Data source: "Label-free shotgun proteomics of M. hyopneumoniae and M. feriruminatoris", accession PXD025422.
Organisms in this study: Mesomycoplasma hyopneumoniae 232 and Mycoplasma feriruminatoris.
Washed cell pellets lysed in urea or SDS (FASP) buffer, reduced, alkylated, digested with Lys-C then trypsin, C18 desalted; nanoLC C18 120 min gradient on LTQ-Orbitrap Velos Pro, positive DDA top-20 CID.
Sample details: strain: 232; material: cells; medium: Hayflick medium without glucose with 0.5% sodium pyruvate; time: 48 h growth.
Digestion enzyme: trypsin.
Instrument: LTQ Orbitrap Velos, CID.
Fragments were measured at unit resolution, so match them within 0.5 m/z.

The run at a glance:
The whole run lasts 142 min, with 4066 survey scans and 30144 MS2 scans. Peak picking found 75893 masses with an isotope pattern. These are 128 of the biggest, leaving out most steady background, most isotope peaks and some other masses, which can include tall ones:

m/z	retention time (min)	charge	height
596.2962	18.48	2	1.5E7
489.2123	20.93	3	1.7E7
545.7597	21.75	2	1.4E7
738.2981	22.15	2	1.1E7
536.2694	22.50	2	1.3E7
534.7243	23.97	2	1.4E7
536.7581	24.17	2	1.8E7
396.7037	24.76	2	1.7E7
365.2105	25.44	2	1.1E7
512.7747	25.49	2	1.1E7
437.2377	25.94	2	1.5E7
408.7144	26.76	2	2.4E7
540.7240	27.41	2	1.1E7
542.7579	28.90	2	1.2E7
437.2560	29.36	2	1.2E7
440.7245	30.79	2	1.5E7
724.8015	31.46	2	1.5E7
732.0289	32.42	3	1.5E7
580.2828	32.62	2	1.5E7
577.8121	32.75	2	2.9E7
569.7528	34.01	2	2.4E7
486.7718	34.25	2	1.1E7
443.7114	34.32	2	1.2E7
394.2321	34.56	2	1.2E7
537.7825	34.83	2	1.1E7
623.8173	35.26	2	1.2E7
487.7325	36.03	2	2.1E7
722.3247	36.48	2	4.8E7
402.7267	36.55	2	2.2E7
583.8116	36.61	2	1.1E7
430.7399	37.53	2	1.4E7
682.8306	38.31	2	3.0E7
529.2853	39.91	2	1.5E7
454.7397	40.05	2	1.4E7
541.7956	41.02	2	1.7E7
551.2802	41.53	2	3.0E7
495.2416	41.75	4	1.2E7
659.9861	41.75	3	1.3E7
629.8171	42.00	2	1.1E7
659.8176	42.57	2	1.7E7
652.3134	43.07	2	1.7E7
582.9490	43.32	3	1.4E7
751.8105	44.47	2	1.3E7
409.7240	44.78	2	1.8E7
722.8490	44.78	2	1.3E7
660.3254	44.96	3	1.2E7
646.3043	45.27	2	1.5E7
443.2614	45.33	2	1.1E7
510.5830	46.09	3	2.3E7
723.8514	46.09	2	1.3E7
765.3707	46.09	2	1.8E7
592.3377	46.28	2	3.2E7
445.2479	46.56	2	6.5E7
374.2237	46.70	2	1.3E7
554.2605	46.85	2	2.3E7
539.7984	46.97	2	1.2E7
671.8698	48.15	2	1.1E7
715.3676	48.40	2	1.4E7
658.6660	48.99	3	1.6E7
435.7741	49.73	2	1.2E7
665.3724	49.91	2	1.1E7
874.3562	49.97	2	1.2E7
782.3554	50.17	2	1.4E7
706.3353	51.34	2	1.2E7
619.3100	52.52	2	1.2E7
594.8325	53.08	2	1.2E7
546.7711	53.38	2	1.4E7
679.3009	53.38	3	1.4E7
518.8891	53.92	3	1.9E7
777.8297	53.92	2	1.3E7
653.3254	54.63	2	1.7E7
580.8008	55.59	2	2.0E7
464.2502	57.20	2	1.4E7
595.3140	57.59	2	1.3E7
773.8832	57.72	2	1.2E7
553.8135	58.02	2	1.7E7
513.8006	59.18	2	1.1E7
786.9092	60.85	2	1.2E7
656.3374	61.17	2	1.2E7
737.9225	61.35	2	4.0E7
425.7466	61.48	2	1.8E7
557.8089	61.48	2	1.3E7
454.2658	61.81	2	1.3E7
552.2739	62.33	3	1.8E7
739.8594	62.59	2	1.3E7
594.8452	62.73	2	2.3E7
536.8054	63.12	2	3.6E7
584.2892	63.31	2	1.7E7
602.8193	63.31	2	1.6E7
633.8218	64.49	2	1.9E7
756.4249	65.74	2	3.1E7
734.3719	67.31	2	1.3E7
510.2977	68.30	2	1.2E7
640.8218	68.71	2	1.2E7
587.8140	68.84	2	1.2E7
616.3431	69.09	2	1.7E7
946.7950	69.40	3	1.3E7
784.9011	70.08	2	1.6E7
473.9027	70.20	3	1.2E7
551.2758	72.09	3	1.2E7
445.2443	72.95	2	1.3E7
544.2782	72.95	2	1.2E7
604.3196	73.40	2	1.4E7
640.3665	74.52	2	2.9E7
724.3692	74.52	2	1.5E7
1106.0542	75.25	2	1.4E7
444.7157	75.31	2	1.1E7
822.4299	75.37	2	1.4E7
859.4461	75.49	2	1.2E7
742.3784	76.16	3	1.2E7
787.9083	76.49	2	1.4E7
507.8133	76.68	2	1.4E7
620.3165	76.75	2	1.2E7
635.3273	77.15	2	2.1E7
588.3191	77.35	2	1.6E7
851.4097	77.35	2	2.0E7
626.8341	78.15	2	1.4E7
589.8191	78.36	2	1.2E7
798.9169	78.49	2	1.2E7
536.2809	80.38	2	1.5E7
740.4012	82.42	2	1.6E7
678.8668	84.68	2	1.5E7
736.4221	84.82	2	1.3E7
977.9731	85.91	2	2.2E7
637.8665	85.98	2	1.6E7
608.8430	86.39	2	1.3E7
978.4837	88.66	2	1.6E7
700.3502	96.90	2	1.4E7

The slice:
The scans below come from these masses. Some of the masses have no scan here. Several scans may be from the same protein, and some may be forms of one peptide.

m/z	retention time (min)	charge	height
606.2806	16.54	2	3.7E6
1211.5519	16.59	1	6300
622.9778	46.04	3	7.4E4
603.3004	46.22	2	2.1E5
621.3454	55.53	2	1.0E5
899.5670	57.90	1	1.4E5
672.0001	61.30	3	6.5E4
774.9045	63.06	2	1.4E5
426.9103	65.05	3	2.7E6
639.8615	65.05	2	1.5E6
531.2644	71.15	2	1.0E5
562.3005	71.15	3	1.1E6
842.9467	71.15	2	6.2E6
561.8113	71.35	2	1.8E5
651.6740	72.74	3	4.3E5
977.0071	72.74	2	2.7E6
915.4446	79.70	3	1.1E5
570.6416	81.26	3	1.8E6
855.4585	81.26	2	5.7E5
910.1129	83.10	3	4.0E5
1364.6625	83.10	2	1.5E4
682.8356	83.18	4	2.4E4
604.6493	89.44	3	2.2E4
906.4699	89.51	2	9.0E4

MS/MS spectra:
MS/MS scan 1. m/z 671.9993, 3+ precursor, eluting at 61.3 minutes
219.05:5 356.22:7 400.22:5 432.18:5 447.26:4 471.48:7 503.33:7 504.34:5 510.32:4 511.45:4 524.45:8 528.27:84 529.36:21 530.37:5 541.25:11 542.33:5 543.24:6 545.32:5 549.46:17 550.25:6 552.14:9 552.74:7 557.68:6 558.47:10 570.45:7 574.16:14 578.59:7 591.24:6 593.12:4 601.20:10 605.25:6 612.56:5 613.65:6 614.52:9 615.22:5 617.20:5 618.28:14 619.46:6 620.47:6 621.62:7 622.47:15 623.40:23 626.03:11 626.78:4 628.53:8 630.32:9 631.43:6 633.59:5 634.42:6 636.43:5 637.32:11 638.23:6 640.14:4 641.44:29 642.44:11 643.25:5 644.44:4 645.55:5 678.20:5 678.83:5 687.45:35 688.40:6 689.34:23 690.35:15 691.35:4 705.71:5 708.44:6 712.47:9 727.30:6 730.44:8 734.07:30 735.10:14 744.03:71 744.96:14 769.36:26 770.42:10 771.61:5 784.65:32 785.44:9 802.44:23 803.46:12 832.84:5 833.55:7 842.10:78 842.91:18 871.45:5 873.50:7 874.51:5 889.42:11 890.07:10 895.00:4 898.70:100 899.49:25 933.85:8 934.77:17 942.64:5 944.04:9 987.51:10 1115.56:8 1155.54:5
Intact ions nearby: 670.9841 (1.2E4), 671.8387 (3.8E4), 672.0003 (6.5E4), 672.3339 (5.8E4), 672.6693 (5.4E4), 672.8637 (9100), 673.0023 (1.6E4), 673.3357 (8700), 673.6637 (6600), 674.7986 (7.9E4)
Ions assigned:
528.27: y5
641.44: y6 +I
712.47: y7 +A
769.36: y8 +G
734.07: y15++
784.65: y16++ +T
842.10: y17++ +D
219.05: b2 +FA
447.26: b4 +ID
605.25: b6 +TG
687.45: b14++
744.03: b15++ +I
934.77: b19++
614.52: b12-H2O++
623.40: b12++ or y6-H2O
898.70: y18++ or y9
529.36: y5 isotope
642.44: y6 isotope
770.42: y8 isotope
Best candidate: FAIDTGASHDTEGAIPGVQK
Posterior probability: 99%
From: Endo-1,4-beta-glucanase (celM, Q601F0, Mesomycoplasma hyopneumoniae)

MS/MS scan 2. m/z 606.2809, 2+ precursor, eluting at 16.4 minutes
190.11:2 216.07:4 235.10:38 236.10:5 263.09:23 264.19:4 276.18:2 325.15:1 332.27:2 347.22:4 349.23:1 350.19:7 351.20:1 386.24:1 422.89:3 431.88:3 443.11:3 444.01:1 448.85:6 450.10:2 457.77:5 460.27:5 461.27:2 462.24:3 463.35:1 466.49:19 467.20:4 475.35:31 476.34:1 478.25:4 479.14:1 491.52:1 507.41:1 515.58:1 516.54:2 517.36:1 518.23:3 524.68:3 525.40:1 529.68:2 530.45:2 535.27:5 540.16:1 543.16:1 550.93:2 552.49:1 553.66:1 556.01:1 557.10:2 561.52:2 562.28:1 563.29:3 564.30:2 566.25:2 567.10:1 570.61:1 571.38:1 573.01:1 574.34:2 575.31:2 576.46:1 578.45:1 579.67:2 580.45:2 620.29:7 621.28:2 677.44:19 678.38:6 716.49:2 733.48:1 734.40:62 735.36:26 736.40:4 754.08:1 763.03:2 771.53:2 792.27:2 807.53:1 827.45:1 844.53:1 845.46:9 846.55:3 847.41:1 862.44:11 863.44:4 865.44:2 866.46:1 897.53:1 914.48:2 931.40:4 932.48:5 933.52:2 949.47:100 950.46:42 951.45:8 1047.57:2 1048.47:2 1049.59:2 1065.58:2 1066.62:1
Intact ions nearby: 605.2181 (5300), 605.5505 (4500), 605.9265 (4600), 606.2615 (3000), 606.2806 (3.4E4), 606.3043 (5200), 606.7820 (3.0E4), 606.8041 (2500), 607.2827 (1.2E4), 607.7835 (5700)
Ions assigned:
276.18: y2 +EK
347.22: y3 +A
462.24: y4 +D
563.29: y5 +T
620.29: y6 +G
677.44: y7 +G
734.40: y8 +G
862.44: y9 +Q
431.88: y9++
949.47: y10 +S
475.35: y10++
263.09: b2 +YV
350.19: b3 +S
478.25: b4 +Q
535.27: b5 +G
865.44: b9
1065.58: b11 +AE
845.46: y9-NH3
931.40: y10-H2O
932.48: y10-NH3
466.49: y10-H2O++
460.27: b4-H2O
518.23: b5-NH3
574.34: b6-H2O
575.31: b6-NH3
235.10: a2
351.20: b3 isotope
479.14: b4 isotope
678.38: y7 isotope
735.36: y8 isotope
846.55: y9-NH3 isotope
863.44: y9 isotope
866.46: b9 isotope
933.52: y10-NH3 isotope
950.46: y10 isotope
1066.62: b11 isotope
Best candidate: YVSQGGGTDAEK
Posterior probability: 99%
From: Endo-1,4-beta-glucanase (celM, Q601F0, Mesomycoplasma hyopneumoniae)

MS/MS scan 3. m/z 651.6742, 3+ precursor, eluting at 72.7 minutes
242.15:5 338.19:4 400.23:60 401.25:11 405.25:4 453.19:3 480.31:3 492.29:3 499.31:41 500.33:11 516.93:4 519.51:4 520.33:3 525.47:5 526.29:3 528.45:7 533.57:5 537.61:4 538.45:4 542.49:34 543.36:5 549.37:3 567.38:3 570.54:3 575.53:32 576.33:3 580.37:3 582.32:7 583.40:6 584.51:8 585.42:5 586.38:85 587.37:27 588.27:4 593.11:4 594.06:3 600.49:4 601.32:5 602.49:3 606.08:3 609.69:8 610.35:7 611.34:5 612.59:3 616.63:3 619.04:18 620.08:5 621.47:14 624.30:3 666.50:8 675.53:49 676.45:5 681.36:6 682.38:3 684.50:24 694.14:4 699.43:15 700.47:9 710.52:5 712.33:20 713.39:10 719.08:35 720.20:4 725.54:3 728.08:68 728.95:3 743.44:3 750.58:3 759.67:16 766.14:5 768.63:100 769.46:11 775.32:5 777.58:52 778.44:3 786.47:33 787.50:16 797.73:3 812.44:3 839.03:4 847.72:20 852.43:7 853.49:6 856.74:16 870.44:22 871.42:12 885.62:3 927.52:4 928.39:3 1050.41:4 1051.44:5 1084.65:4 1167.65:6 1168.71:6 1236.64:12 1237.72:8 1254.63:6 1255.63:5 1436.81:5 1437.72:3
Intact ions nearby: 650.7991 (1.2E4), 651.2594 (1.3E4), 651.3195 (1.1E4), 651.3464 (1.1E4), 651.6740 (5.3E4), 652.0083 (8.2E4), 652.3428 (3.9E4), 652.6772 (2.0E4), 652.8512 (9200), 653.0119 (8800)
Ions assigned:
400.23: y3 +PQR
499.31: y4 +V
586.38: y5 +S
699.43: y6 +I
786.47: y7 +S
885.62: y8 +V
542.49: y10++ +PT
621.47: y12++ +GT
856.74: y16++
242.15: b2 +LQ
405.25: b3 +Y
492.29: b4 +S
549.37: b5 +G
712.33: b6 +Y
870.44: b8 +GT
1254.63: b12
684.50: b13++ +I
728.08: b14++ +S
777.58: b15++ +V
847.72: y16-H2O++
852.43: b8-H2O
575.53: b11-H2O++
1236.64: b12-H2O
619.04: b12-H2O++
675.53: b13-H2O++
719.08: b14-H2O++
768.63: b15-H2O++
401.25: y3 isotope
500.33: y4 isotope
587.37: y5 isotope
700.47: y6 isotope
713.39: b6 isotope
787.50: y7 isotope
871.42: b8 isotope
1237.72: b12-H2O isotope
1255.63: b12 isotope
Best candidate: LQYSGYGTPTVSISVPQR
Posterior probability: 99%
From: Endo-1,4-beta-glucanase (celM, Q601F0, Mesomycoplasma hyopneumoniae)

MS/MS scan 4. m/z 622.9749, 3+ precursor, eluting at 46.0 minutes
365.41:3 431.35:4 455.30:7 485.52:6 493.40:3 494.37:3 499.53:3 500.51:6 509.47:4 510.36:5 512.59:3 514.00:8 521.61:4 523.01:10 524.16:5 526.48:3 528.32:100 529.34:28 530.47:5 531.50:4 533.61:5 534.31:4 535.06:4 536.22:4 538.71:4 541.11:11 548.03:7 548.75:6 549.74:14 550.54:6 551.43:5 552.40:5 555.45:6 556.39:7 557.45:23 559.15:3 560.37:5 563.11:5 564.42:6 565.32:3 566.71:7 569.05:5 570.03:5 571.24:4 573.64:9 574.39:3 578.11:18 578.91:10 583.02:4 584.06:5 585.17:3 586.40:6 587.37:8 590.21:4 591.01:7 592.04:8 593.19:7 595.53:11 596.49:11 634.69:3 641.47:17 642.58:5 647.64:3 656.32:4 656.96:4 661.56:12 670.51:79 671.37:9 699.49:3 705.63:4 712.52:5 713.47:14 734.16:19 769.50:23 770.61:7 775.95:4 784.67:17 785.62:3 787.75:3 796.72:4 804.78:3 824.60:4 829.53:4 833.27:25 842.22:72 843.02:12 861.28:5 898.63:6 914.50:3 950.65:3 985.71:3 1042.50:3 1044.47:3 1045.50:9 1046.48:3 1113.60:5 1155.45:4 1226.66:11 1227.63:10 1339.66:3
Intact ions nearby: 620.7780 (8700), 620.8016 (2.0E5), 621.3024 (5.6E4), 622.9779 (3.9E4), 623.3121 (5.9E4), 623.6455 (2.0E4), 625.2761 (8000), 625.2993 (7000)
Relative to scan 1, the neutral mass is about 147.07 Da lighter. The peaks in common include scan 1's y5, y6, y7, y8, y15++, y16++ and y17++. Moved by the same mass, divided by the ion's charge: scan 1's b15++ to 670.51 (b14++ here).
Ions assigned:
431.35: y4
528.32: y5 +P
641.47: y6 +I
712.52: y7 +A
769.50: y8 +G
734.16: y15++
784.67: y16++ +T
842.22: y17++ +D
549.74: b11++
578.11: b12++ +G
1226.66: b13 +A
1339.66: b14 +I
670.51: b14++
510.36: y5-H2O
661.56: b14-H2O++ or y13-NH3++
642.58: y6 isotope
770.61: y8 isotope
1227.63: b13 isotope
Best candidate: AIDTGASHDTEGAIPGVQK
Posterior probability: 99%
From: Endo-1,4-beta-glucanase (celM, Q601F0, Mesomycoplasma hyopneumoniae)

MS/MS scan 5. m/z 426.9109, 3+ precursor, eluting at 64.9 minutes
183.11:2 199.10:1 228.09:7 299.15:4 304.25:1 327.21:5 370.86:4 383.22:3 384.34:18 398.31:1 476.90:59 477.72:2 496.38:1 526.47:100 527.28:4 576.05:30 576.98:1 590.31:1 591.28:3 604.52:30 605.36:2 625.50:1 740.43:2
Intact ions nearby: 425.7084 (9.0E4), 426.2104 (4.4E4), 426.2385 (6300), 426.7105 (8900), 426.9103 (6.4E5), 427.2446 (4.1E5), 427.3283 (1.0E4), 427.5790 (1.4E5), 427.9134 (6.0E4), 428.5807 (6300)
Ions assigned:
383.22: y3 +AHR
740.43: y6 +DEL
370.86: y6++
476.90: y8++ +VI
526.47: y9++ +V
576.05: y10++ +V
384.34: y10+++
604.52: y11++ +G
228.09: b3 +AGV
327.21: b4 +V
299.15: a4
Best candidate: AGVVVIDELAHR
Posterior probability: 99%
From: Endo-1,4-beta-glucanase (celM, Q601F0, Mesomycoplasma hyopneumoniae)

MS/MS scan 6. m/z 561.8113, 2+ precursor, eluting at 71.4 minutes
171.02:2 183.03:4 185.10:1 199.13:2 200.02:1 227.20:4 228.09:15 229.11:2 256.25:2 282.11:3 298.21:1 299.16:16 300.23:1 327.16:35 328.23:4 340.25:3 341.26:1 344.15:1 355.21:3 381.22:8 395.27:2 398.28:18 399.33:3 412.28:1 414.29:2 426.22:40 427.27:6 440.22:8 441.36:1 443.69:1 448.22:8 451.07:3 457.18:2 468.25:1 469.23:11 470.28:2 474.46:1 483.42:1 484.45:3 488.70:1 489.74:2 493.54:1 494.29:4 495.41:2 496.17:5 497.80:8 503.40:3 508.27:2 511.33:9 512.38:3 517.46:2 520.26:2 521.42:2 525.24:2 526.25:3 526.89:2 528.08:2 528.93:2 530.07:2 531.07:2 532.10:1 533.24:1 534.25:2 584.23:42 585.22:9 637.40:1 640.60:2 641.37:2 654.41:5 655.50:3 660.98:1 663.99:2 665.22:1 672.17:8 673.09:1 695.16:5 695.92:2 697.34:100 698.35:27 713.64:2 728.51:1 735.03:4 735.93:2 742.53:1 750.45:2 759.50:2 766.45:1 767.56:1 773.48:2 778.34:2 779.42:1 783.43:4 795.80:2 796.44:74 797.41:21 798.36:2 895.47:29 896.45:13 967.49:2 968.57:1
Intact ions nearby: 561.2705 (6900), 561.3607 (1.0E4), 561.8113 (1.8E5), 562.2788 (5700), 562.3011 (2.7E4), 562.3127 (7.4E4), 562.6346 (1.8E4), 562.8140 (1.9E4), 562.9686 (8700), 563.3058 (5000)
Against scan 5, this peptide measures about 156.10 Da lighter. Recurring here: scan 5's b3 and b4. Shifted by that mass, divided by the ion's charge: that scan's y3 to 227.20 (y2 here), y6 to 584.23 (y5 here), y9++ to 448.22 (y8++ here), y10++ to 497.80 (y9++ here), y11++ to 526.25 (y10++ here).
Ions assigned:
227.20: y2 +AH
340.25: y3 +L
469.23: y4 +E
584.23: y5 +D
697.34: y6 +I
796.44: y7 +V
895.47: y8 +V
448.22: y8++
497.80: y9++ +V
526.25: y10++ +G
228.09: b3 +AGV
327.16: b4 +V
426.22: b5 +V
654.41: b7 +ID
783.43: b8 +E
778.34: y7-H2O
299.16: a4
398.28: a5
511.33: a6
427.27: b5 isotope
470.28: y4 isotope
585.22: y5 isotope
655.50: b7 isotope
698.35: y6 isotope
779.42: y7-H2O isotope
797.41: y7 isotope
Best candidate: AGVVVIDELAH
Posterior probability: 99%
From: Endo-1,4-beta-glucanase (celM, Q601F0, Mesomycoplasma hyopneumoniae)

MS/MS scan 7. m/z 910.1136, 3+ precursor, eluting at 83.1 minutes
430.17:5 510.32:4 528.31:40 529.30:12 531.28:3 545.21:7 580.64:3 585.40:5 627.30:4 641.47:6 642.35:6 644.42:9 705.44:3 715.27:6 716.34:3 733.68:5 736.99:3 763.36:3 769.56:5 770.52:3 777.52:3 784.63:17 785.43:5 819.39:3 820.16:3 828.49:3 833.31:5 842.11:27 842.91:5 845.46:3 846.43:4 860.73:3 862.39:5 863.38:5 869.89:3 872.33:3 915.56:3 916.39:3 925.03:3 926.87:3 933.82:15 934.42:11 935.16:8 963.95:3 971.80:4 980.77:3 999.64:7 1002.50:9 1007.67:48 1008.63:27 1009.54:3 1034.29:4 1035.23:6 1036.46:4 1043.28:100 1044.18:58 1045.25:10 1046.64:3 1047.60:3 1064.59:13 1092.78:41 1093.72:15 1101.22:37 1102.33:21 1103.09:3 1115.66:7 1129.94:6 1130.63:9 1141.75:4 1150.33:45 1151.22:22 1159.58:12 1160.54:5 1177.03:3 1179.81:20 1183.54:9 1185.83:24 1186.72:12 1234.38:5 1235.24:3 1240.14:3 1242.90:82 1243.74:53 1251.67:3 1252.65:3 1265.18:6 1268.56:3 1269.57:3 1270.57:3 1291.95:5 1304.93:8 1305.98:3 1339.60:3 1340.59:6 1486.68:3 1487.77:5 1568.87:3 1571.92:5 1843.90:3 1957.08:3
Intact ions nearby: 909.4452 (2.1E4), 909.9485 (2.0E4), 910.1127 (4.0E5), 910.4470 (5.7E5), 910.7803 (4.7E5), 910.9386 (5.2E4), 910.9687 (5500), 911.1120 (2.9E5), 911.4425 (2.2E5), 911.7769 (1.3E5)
Compared with scan 1, the neutral mass is about 714.34 Da heavier. Shared peaks include that scan's y5, y6, y8, y16++ and y17++. Moved by the same mass, divided by the ion's charge: scan 1's b15++ to 1101.22 (b22++ here).
Ions assigned:
528.31: y5
641.47: y6 +I
769.56: y8 +GA
999.64: y10 +TE
1251.67: y12 +HD
705.44: y14++ +AS
784.63: y16++ +TG
842.11: y17++ +D
933.82: y19++ +AI
1007.67: y20++ +F
1043.28: y21++ +A
1092.78: y22++ +V
1150.33: y23++ +D
1185.83: y24++ +A
1242.90: y25++ +N
430.17: b4
545.21: b5 +D
644.42: b6 +V
715.27: b7 +A
862.39: b8 +F
1046.64: b10 +AI
1101.22: b22++
510.32: y5-H2O
627.30: b6-NH3
845.46: b8-NH3
529.30: y5 isotope
716.34: b7 isotope
770.52: y8 isotope
Best candidate: MINADVAFAIDTGASHDTEGAIPGVQK
Posterior probability: 99%
From: Endo-1,4-beta-glucanase (celM, Q601F0, Mesomycoplasma hyopneumoniae)

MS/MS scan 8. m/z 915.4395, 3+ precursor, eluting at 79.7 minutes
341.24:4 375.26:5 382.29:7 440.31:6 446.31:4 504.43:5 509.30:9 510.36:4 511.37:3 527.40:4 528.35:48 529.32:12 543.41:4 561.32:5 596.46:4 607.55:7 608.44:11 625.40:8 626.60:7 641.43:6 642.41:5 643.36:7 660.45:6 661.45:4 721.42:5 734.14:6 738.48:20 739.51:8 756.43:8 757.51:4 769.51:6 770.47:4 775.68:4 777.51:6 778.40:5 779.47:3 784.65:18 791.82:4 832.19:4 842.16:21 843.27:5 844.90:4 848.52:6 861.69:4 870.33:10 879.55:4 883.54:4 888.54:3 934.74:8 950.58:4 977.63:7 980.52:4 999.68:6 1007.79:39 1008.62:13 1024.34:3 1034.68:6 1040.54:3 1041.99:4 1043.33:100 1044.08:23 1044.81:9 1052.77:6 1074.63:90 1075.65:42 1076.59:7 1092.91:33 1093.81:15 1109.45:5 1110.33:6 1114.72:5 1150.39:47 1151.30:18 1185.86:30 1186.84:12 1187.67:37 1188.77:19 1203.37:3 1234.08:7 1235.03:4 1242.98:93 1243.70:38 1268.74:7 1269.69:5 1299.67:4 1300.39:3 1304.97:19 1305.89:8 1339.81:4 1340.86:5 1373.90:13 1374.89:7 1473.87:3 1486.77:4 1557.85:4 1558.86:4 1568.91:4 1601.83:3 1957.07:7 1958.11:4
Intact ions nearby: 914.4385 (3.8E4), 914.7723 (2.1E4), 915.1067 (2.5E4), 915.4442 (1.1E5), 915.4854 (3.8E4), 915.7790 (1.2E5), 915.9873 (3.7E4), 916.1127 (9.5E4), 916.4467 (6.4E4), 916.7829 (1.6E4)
Relative to scan 7, this peptide measures about 15.98 Da heavier. Recurring here: scan 7's y10, y16++, y17++, y20++, y21++, y22++, y23++ and y25++. Shifted by that mass: scan 7's b4 to 446.31, b5 to 561.32.
Ions assigned:
528.35: y5
641.43: y6 +I
769.51: y8 +GA
999.68: y10 +TE
1114.72: y11 +D
734.14: y15++
784.65: y16++ +T
842.16: y17++ +D
1007.79: y20++ +FAI
1043.33: y21++ +A
1092.91: y22++ +V
1150.39: y23++ +D
1242.98: y25++ +NA
375.26: b3 +M[Oxidation]IN
446.31: b4 +A
561.32: b5 +D
1052.77: b21++
643.36: b6-NH3
738.48: b15-H2O++
1185.86: y24++ or b24++
529.32: y5 isotope
Best candidate: M[Oxidation]INADVAFAIDTGASHDTEGAIPGVQK
Posterior probability: 90%
From: Endo-1,4-beta-glucanase (celM, Q601F0, Mesomycoplasma hyopneumoniae)

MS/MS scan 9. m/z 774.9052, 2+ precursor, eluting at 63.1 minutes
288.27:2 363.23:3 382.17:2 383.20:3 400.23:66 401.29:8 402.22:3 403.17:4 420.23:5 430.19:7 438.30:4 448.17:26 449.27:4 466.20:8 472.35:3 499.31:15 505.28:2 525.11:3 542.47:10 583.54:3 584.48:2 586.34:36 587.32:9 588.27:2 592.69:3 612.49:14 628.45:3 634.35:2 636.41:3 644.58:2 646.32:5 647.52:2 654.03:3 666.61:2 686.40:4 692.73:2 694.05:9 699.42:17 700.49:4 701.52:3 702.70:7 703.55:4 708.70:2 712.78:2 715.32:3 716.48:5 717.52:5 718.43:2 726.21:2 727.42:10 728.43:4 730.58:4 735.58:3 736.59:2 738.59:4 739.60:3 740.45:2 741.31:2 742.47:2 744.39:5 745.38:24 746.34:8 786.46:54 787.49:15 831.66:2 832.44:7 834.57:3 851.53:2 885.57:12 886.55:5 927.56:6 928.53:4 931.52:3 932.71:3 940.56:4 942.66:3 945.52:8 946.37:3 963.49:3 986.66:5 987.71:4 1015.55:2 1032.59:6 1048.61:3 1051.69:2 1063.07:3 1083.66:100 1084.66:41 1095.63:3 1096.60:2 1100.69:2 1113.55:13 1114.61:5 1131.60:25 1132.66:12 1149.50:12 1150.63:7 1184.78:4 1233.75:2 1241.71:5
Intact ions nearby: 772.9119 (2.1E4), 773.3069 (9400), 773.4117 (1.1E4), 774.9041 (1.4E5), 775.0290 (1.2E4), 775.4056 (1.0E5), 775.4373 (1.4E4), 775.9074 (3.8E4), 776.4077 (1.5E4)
Compared with scan 3, this peptide measures about 404.20 Da lighter. Shared peaks include scan 3's y3, y4, y5, y6, y7, y8 and y10++. Shifted by that mass: scan 3's b8 to 466.20 (b5 here).
Ions assigned:
400.23: y3 +PQR
499.31: y4 +V
586.34: y5 +S
699.42: y6 +I
786.46: y7 +S
885.57: y8 +V
986.66: y9 +T
1083.66: y10 +P
542.47: y10++
1241.71: y12 +GT
466.20: b5
963.49: b10
1149.50: b12 +SV
383.20: y3-NH3
612.49: y12-H2O++
694.05: y13-H2O++
448.17: b5-H2O
646.32: b7-H2O
745.38: b8-H2O
832.44: b9-H2O
945.52: b10-H2O
1032.59: b11-H2O
1131.60: b12-H2O
438.30: a5
401.29: y3 isotope
449.27: b5-H2O isotope
587.32: y5 isotope
647.52: b7-H2O isotope
700.49: y6 isotope
746.34: b8-H2O isotope
787.49: y7 isotope
886.55: y8 isotope
946.37: b10-H2O isotope
987.71: y9 isotope
1084.66: y10 isotope
1132.66: b12-H2O isotope
1150.63: b12 isotope
Best candidate: SGYGTPTVSISVPQR
Posterior probability: 99%
From: Endo-1,4-beta-glucanase (celM, Q601F0, Mesomycoplasma hyopneumoniae)

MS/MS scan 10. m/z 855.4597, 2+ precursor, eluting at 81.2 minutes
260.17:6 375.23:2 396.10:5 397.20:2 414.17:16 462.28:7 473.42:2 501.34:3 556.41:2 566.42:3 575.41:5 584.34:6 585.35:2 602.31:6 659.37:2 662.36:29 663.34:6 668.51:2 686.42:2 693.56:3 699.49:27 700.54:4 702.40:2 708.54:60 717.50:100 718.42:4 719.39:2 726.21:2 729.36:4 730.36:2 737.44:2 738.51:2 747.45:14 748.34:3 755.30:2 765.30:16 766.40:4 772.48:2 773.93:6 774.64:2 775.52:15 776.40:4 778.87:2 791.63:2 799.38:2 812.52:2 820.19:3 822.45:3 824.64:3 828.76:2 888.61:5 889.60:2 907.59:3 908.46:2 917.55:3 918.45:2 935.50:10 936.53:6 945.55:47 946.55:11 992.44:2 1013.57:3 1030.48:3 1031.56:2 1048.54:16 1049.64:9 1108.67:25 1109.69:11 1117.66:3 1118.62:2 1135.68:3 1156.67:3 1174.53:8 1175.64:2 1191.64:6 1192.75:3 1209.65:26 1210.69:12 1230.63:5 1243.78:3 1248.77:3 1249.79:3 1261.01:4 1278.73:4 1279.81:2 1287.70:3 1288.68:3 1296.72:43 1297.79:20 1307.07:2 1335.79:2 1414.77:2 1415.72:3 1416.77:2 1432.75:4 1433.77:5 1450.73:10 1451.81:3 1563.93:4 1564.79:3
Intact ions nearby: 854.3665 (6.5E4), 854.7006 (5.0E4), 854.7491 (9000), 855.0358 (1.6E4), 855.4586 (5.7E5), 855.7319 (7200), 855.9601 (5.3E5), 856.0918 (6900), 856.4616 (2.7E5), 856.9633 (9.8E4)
Ions assigned:
260.17: y2 +IK
375.23: y3 +D
462.28: y4 +S
575.41: y5 +L
662.36: y6 +S
775.52: y7 +I
888.61: y8 +L
945.55: y9 +G
1108.67: y10 +Y
1209.65: y11 +T
1296.72: y12 +S
1433.77: y13 +H
717.50: y13++
414.17: b3 +YLH
501.34: b4 +S
602.31: b5 +T
765.30: b6 +Y
822.45: b7 +G
935.50: b8 +L
1048.54: b9 +I
1135.68: b10 +S
1248.77: b11 +L
1335.79: b12 +S
1450.73: b13 +D
1563.93: b14 +I
1191.64: y11-H2O
1278.73: y12-H2O
1415.72: y13-H2O
708.54: y13-H2O++
584.34: b5-H2O
747.45: b6-H2O
917.55: b8-H2O
1030.48: b9-H2O
1117.66: b10-H2O
1230.63: b11-H2O
1432.75: b13-H2O
737.44: a6
585.35: b5-H2O isotope
663.34: y6 isotope
766.40: b6 isotope
776.40: y7 isotope
889.60: y8 isotope
936.53: b8 isotope
946.55: y9 isotope
1049.64: b9 isotope
1109.69: y10 isotope
1118.62: b10-H2O isotope
1210.69: y11 isotope
1279.81: y12-H2O isotope
1297.79: y12 isotope
1451.81: b13 isotope
1564.79: b14 isotope
Best candidate: YLHSTYGLISLSDIK
Posterior probability: 99%
From: Endo-1,4-beta-glucanase (celM, Q601F0, Mesomycoplasma hyopneumoniae)

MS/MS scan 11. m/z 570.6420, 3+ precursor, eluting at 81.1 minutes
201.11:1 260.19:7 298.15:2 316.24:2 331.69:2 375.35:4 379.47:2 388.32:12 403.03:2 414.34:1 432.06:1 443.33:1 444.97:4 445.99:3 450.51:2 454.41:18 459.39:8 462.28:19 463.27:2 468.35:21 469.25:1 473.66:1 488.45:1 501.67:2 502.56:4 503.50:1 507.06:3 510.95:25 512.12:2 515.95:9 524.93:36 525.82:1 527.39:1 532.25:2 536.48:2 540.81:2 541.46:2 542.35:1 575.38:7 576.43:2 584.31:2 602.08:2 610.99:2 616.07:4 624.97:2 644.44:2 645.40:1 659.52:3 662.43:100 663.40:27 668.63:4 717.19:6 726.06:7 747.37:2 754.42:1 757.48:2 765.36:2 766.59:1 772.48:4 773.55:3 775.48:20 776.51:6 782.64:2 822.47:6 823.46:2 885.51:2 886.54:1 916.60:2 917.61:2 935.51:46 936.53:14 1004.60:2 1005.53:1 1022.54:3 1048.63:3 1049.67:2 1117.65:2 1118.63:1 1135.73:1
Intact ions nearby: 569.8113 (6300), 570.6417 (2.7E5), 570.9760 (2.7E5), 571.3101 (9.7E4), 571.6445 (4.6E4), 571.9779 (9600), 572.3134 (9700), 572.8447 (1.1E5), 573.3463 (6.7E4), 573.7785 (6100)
Same neutral mass as scan 10, at another charge and at about the same time. The peaks in common include scan 10's b8, b9, y2, y3, y4, y5, y6 and y7.
Ions assigned:
260.19: y2 +IK
375.35: y3 +D
462.28: y4 +S
575.38: y5 +L
662.43: y6 +S
331.69: y6++
775.48: y7 +I
388.32: y7++
444.97: y8++ +L
822.47: b7
935.51: b8 +L
468.35: b8++
1048.63: b9 +I
524.93: b9++
624.97: b11++ +SL
668.63: b12++ +S
726.06: b13++ +D
644.44: y6-H2O
459.39: b8-H2O++
515.95: b9-H2O++
1117.65: b10-H2O
659.52: b12-H2O++
463.27: y4 isotope
576.43: y5 isotope
645.40: y6-H2O isotope
663.40: y6 isotope
776.51: y7 isotope
823.46: b7 isotope
936.53: b8 isotope
1049.67: b9 isotope
1118.63: b10-H2O isotope
Best candidate: YLHSTYGLISLSDIK
Posterior probability: 99%
From: Endo-1,4-beta-glucanase (celM, Q601F0, Mesomycoplasma hyopneumoniae)

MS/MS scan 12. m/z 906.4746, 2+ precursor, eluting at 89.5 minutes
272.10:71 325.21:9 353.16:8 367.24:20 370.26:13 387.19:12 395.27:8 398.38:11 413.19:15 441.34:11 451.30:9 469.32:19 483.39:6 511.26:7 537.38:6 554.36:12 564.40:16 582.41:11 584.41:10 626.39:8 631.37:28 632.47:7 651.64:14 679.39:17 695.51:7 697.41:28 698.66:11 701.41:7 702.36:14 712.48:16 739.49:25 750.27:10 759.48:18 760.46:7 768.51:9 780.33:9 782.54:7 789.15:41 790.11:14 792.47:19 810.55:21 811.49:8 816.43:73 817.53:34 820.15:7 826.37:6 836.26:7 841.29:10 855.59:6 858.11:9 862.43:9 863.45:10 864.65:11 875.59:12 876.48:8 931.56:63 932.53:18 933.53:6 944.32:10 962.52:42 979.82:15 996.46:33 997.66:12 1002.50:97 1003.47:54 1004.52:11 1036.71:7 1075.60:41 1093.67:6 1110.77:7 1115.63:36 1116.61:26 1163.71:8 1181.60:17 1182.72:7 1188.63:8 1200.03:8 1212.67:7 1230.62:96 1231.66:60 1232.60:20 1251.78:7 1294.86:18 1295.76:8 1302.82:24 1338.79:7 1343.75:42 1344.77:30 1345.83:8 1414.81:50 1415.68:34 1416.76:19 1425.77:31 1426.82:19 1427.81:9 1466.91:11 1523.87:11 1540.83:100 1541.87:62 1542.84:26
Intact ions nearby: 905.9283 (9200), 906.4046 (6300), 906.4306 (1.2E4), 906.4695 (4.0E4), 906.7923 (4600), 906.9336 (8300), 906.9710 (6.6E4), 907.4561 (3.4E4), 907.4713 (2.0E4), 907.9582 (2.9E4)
Ions assigned:
272.10: y2 +PR
387.19: y3 +D
631.37: y5 +LM
702.36: y6 +A
759.48: y7 +G
816.43: y8 +G
931.56: y9 +D
1002.50: y10 +A
1115.63: y11 +I
1230.62: y12 +D
1343.75: y13 +I
1414.81: y14 +A
398.38: b5
469.32: b6 +A
582.41: b7 +I
697.41: b8 +D
810.55: b9 +I
996.46: b11 +AD
1110.77: b13 +GG
1181.60: b14 +A
1294.86: b15 +L
1425.77: b16 +M
1540.83: b17 +D
1212.67: y12-H2O
451.30: b6-H2O
564.40: b7-H2O
679.39: b8-H2O
792.47: b9-H2O
863.45: b10-H2O
1163.71: b14-H2O
370.26: a5
441.34: a6
554.36: a7
782.54: a9
632.47: y5 isotope
760.46: y7 isotope
811.49: b9 isotope
817.53: y8 isotope
932.53: y9 isotope
1003.47: y10 isotope
1116.61: y11 isotope
1182.72: b14 isotope
1231.66: y12 isotope
1295.76: b15 isotope
1344.77: y13 isotope
1415.68: y14 isotope
1426.82: b16 isotope
1541.87: b17 isotope
Best candidate: LGAGVAIDIADGGALMDPR
Posterior probability: 90%
From: Endo-1,4-beta-glucanase (celM, Q601F0, Mesomycoplasma hyopneumoniae)

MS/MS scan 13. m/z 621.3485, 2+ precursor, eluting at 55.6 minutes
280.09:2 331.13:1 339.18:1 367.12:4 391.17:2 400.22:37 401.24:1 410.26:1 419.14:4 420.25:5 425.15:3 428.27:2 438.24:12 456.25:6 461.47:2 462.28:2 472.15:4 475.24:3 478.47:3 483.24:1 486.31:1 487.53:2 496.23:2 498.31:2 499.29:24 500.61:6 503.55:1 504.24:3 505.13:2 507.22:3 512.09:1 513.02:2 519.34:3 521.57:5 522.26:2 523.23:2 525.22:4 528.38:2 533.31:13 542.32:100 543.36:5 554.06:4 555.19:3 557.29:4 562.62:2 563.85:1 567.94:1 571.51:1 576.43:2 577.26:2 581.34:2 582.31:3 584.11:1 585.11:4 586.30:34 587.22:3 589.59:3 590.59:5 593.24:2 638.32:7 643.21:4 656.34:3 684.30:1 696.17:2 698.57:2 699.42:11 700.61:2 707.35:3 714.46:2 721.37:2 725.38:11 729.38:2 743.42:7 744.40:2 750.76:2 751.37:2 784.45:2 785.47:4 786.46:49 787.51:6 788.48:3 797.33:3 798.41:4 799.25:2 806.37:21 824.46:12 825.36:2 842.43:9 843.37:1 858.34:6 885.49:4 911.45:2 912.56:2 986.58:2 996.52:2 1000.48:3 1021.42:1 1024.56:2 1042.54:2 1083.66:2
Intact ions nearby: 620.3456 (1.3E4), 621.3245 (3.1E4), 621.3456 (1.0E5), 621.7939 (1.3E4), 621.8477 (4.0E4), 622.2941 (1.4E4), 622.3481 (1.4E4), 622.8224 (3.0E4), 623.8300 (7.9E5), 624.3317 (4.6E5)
Compared with scan 9, this peptide measures about 307.11 Da lighter. Recurring here: scan 9's y3, y4, y5, y6, y7, y8, y10 and y10++. Shifted by that mass: that scan's b10 to 656.34 (b7 here), b12 to 842.43 (b9 here).
Ions assigned:
400.22: y3 +PQR
499.29: y4 +V
586.30: y5 +S
699.42: y6 +I
786.46: y7 +S
885.49: y8 +V
1083.66: y10 +PT
542.32: y10++
456.25: b5
656.34: b7 +SI
743.42: b8 +S
842.43: b9 +V
533.31: y10-H2O++
438.24: b5-H2O
525.22: b6-H2O
638.32: b7-H2O
725.38: b8-H2O
824.46: b9-H2O
401.24: y3 isotope
587.22: y5 isotope
700.61: y6 isotope
744.40: b8 isotope
787.51: y7 isotope
825.36: b9-H2O isotope
843.37: b9 isotope
Best candidate: GTPTVSISVPQR
Posterior probability: 99%
From: Endo-1,4-beta-glucanase (celM, Q601F0, Mesomycoplasma hyopneumoniae)

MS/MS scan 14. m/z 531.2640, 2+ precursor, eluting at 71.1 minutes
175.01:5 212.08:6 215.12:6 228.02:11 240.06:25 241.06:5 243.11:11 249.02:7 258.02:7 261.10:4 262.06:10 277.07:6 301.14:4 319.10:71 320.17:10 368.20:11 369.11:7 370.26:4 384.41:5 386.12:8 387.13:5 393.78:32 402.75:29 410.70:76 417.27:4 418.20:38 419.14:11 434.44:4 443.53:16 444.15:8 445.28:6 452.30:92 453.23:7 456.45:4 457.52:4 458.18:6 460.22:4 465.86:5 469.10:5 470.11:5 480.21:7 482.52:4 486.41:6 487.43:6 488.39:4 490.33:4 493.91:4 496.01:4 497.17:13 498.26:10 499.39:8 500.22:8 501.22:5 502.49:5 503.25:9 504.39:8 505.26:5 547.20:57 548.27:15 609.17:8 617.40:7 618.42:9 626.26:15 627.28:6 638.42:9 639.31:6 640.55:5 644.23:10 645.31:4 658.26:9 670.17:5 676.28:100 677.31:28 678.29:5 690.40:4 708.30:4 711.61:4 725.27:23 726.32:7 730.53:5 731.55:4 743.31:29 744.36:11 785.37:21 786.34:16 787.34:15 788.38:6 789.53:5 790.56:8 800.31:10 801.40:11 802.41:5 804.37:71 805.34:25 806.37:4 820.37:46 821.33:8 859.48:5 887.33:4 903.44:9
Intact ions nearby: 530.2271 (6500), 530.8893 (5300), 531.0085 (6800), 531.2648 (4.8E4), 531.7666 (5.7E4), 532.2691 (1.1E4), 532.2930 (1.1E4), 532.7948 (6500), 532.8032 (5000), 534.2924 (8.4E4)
Ions assigned:
175.01: y1 +R
262.06: y2 +S
319.10: y3 +G
418.20: y4 +V
547.20: y5 +E
676.28: y6 +E
804.37: y7 +Q
402.75: y7++
903.44: y8 +V
452.30: y8++
258.02: b3 +GTV
386.12: b4 +Q
644.23: b6 +EE
743.31: b7 +V
800.31: b8 +G
887.33: b9 +S
301.14: y3-H2O
658.26: y6-H2O
393.78: y7-H2O++
240.06: b3-H2O
368.20: b4-H2O
497.17: b5-H2O
626.26: b6-H2O
725.27: b7-H2O
419.14: y4 isotope
548.27: y5 isotope
645.31: b6 isotope
677.31: y6 isotope
744.36: b7 isotope
805.34: y7 isotope
Best candidate: GTVQEEVGSR
Posterior probability: 99%
From: Endo-1,4-beta-glucanase (celM, Q601F0, Mesomycoplasma hyopneumoniae)

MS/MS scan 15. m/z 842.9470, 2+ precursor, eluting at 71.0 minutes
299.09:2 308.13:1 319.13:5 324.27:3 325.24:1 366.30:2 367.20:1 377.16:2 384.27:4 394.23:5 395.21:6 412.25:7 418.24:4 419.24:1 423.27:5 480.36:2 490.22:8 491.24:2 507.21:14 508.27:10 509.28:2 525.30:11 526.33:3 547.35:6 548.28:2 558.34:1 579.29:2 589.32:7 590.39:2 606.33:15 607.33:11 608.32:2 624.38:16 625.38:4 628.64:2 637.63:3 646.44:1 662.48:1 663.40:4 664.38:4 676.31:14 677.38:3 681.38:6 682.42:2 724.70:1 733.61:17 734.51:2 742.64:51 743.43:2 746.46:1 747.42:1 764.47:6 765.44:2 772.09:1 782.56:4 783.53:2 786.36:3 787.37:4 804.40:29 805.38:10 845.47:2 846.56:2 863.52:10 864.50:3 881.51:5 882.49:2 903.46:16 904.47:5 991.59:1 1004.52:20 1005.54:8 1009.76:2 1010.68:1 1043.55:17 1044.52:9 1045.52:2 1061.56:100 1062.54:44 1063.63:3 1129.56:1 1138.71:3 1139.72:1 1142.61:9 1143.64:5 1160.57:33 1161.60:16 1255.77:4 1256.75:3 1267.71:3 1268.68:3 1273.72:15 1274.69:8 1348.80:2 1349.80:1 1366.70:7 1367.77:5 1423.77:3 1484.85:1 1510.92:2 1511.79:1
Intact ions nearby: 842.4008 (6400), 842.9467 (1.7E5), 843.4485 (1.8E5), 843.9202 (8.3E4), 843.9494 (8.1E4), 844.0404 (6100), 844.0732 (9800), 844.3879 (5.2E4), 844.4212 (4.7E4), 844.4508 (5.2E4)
Relative to scan 14, this peptide measures about 623.37 Da heavier. The two peak together, so the shorter may have broken off the longer in the ion source. Shared peaks include that scan's y3, y4, y5, y6, y7 and y8. Shifted by that mass: that scan's b3 to 881.51 (b9 here), b6 to 1267.71 (b12 here), b7 to 1366.70 (b13 here), b8 to 1423.77 (b14 here), b9 to 1510.92 (b15 here).
Ions assigned:
319.13: y3 +GSR
418.24: y4 +V
547.35: y5 +E
676.31: y6 +E
804.40: y7 +Q
903.46: y8 +V
1004.52: y9 +T
1061.56: y10 +G
1160.57: y11 +V
1273.72: y12 +L
742.64: y14++ +PI
412.25: b4
525.30: b5 +L
624.38: b6 +V
681.38: b7 +G
782.56: b8 +T
881.51: b9 +V
1138.71: b11 +QE
1267.71: b12 +E
1366.70: b13 +V
1423.77: b14 +G
1510.92: b15 +S
786.36: y7-H2O
787.37: y7-NH3
1043.55: y10-H2O
1142.61: y11-H2O
1255.77: y12-H2O
733.61: y14-H2O++
394.23: b4-H2O
395.21: b4-NH3
507.21: b5-H2O
606.33: b6-H2O
663.40: b7-H2O
664.38: b7-NH3
764.47: b8-H2O
863.52: b9-H2O
384.27: a4
419.24: y4 isotope
526.33: b5 isotope
548.28: y5 isotope
625.38: b6 isotope
677.38: y6 isotope
682.42: b7 isotope
783.53: b8 isotope
805.38: y7 isotope
882.49: b9 isotope
904.47: y8 isotope
1005.54: y9 isotope
1062.54: y10 isotope
1139.72: b11 isotope
1161.60: y11 isotope
1268.68: b12 isotope
1274.69: y12 isotope
1367.77: b13 isotope
1511.79: b15 isotope
Best candidate: SNPILVGTVQEEVGSR
Posterior probability: 99%
From: Endo-1,4-beta-glucanase (celM, Q601F0, Mesomycoplasma hyopneumoniae)

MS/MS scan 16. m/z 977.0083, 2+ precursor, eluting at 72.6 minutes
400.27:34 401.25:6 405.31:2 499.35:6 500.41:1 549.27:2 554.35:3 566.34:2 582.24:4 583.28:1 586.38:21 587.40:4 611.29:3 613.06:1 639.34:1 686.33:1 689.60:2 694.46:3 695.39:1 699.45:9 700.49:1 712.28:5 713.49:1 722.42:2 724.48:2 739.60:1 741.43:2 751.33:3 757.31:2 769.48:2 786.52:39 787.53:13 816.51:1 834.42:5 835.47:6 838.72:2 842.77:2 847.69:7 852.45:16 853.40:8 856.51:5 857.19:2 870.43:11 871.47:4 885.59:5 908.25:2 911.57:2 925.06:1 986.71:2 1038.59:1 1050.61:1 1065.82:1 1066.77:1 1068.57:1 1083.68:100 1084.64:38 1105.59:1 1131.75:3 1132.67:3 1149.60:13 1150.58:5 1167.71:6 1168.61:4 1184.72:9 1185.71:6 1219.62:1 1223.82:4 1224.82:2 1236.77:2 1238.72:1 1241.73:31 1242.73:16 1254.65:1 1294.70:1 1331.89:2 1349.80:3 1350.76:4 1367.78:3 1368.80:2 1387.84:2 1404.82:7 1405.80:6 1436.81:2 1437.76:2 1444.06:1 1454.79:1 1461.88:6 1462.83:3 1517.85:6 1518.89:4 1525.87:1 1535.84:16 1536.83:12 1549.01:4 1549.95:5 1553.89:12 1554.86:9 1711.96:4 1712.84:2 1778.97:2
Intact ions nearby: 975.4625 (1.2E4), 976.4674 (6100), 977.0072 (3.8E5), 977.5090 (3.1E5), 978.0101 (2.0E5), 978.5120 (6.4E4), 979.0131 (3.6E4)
The same neutral mass as scan 3, at another charge and at about the same time. Shared peaks include that scan's b12, y3, y4, y5, y6, y7, y8 and y16++.
Ions assigned:
400.27: y3 +PQR
499.35: y4 +V
586.38: y5 +S
699.45: y6 +I
786.52: y7 +S
885.59: y8 +V
986.71: y9 +T
1083.68: y10 +P
1184.72: y11 +T
1241.73: y12 +G
1404.82: y13 +Y
1461.88: y14 +G
1711.96: y16 +YS
856.51: y16++
712.28: b6
870.43: b8 +GT
1068.57: b10 +PT
1254.65: b12 +VS
1367.78: b13 +I
1454.79: b14 +S
1553.89: b15 +V
1778.97: b17 +PQ
1223.82: y12-H2O
722.42: y14-H2O++
694.46: b6-H2O
751.33: b7-H2O
852.45: b8-H2O
1149.60: b11-H2O
1236.77: b12-H2O
1349.80: b13-H2O
1350.76: b13-NH3
1436.81: b14-H2O
1535.84: b15-H2O
401.25: y3 isotope
500.41: y4 isotope
587.40: y5 isotope
700.49: y6 isotope
787.53: y7 isotope
871.47: b8 isotope
1084.64: y10 isotope
1185.71: y11 isotope
1224.82: y12-H2O isotope
1242.73: y12 isotope
1368.80: b13 isotope
1405.80: y13 isotope
1462.83: y14 isotope
1554.86: b15 isotope
1712.84: y16 isotope
Best candidate: LQYSGYGTPTVSISVPQR
Posterior probability: 99%
From: Endo-1,4-beta-glucanase (celM, Q601F0, Mesomycoplasma hyopneumoniae)

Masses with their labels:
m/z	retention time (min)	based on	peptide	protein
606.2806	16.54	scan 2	YVSQGGGTDAEK	celM
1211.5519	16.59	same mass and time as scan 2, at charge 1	YVSQGGGTDAEK	celM
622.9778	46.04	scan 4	AIDTGASHDTEGAIPGVQK	celM
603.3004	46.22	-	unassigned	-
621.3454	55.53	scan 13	GTPTVSISVPQR	celM
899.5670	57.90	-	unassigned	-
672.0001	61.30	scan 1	FAIDTGASHDTEGAIPGVQK	celM
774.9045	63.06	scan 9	SGYGTPTVSISVPQR	celM
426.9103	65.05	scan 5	AGVVVIDELAHR	celM
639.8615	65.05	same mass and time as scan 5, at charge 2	AGVVVIDELAHR	celM
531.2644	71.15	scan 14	GTVQEEVGSR	celM
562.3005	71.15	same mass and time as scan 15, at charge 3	SNPILVGTVQEEVGSR	celM
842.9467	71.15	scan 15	SNPILVGTVQEEVGSR	celM
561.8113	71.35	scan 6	AGVVVIDELAH	celM
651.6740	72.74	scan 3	LQYSGYGTPTVSISVPQR	celM
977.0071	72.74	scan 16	LQYSGYGTPTVSISVPQR	celM
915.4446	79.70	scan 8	M[Oxidation]INADVAFAIDTGASHDTEGAIPGVQK	celM
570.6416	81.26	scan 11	YLHSTYGLISLSDIK	celM
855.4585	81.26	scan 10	YLHSTYGLISLSDIK	celM
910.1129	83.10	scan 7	MINADVAFAIDTGASHDTEGAIPGVQK	celM
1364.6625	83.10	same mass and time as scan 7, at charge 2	MINADVAFAIDTGASHDTEGAIPGVQK	celM
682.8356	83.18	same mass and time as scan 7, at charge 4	MINADVAFAIDTGASHDTEGAIPGVQK	celM
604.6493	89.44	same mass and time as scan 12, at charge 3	LGAGVAIDIADGGALMDPR	celM
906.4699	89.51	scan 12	LGAGVAIDIADGGALMDPR	celM

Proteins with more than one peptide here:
- Scans 1, 2, 3, 4, 5, 6, 7, 8, 9, 10, 11, 12, 13, 14, 15 and 16: 13 peptides of Endo-1,4-beta-glucanase (celM, Q601F0, Mesomycoplasma hyopneumoniae). These scans cover residues 182-193, 201-216, 224-269 and 288-332 of its 356 residues.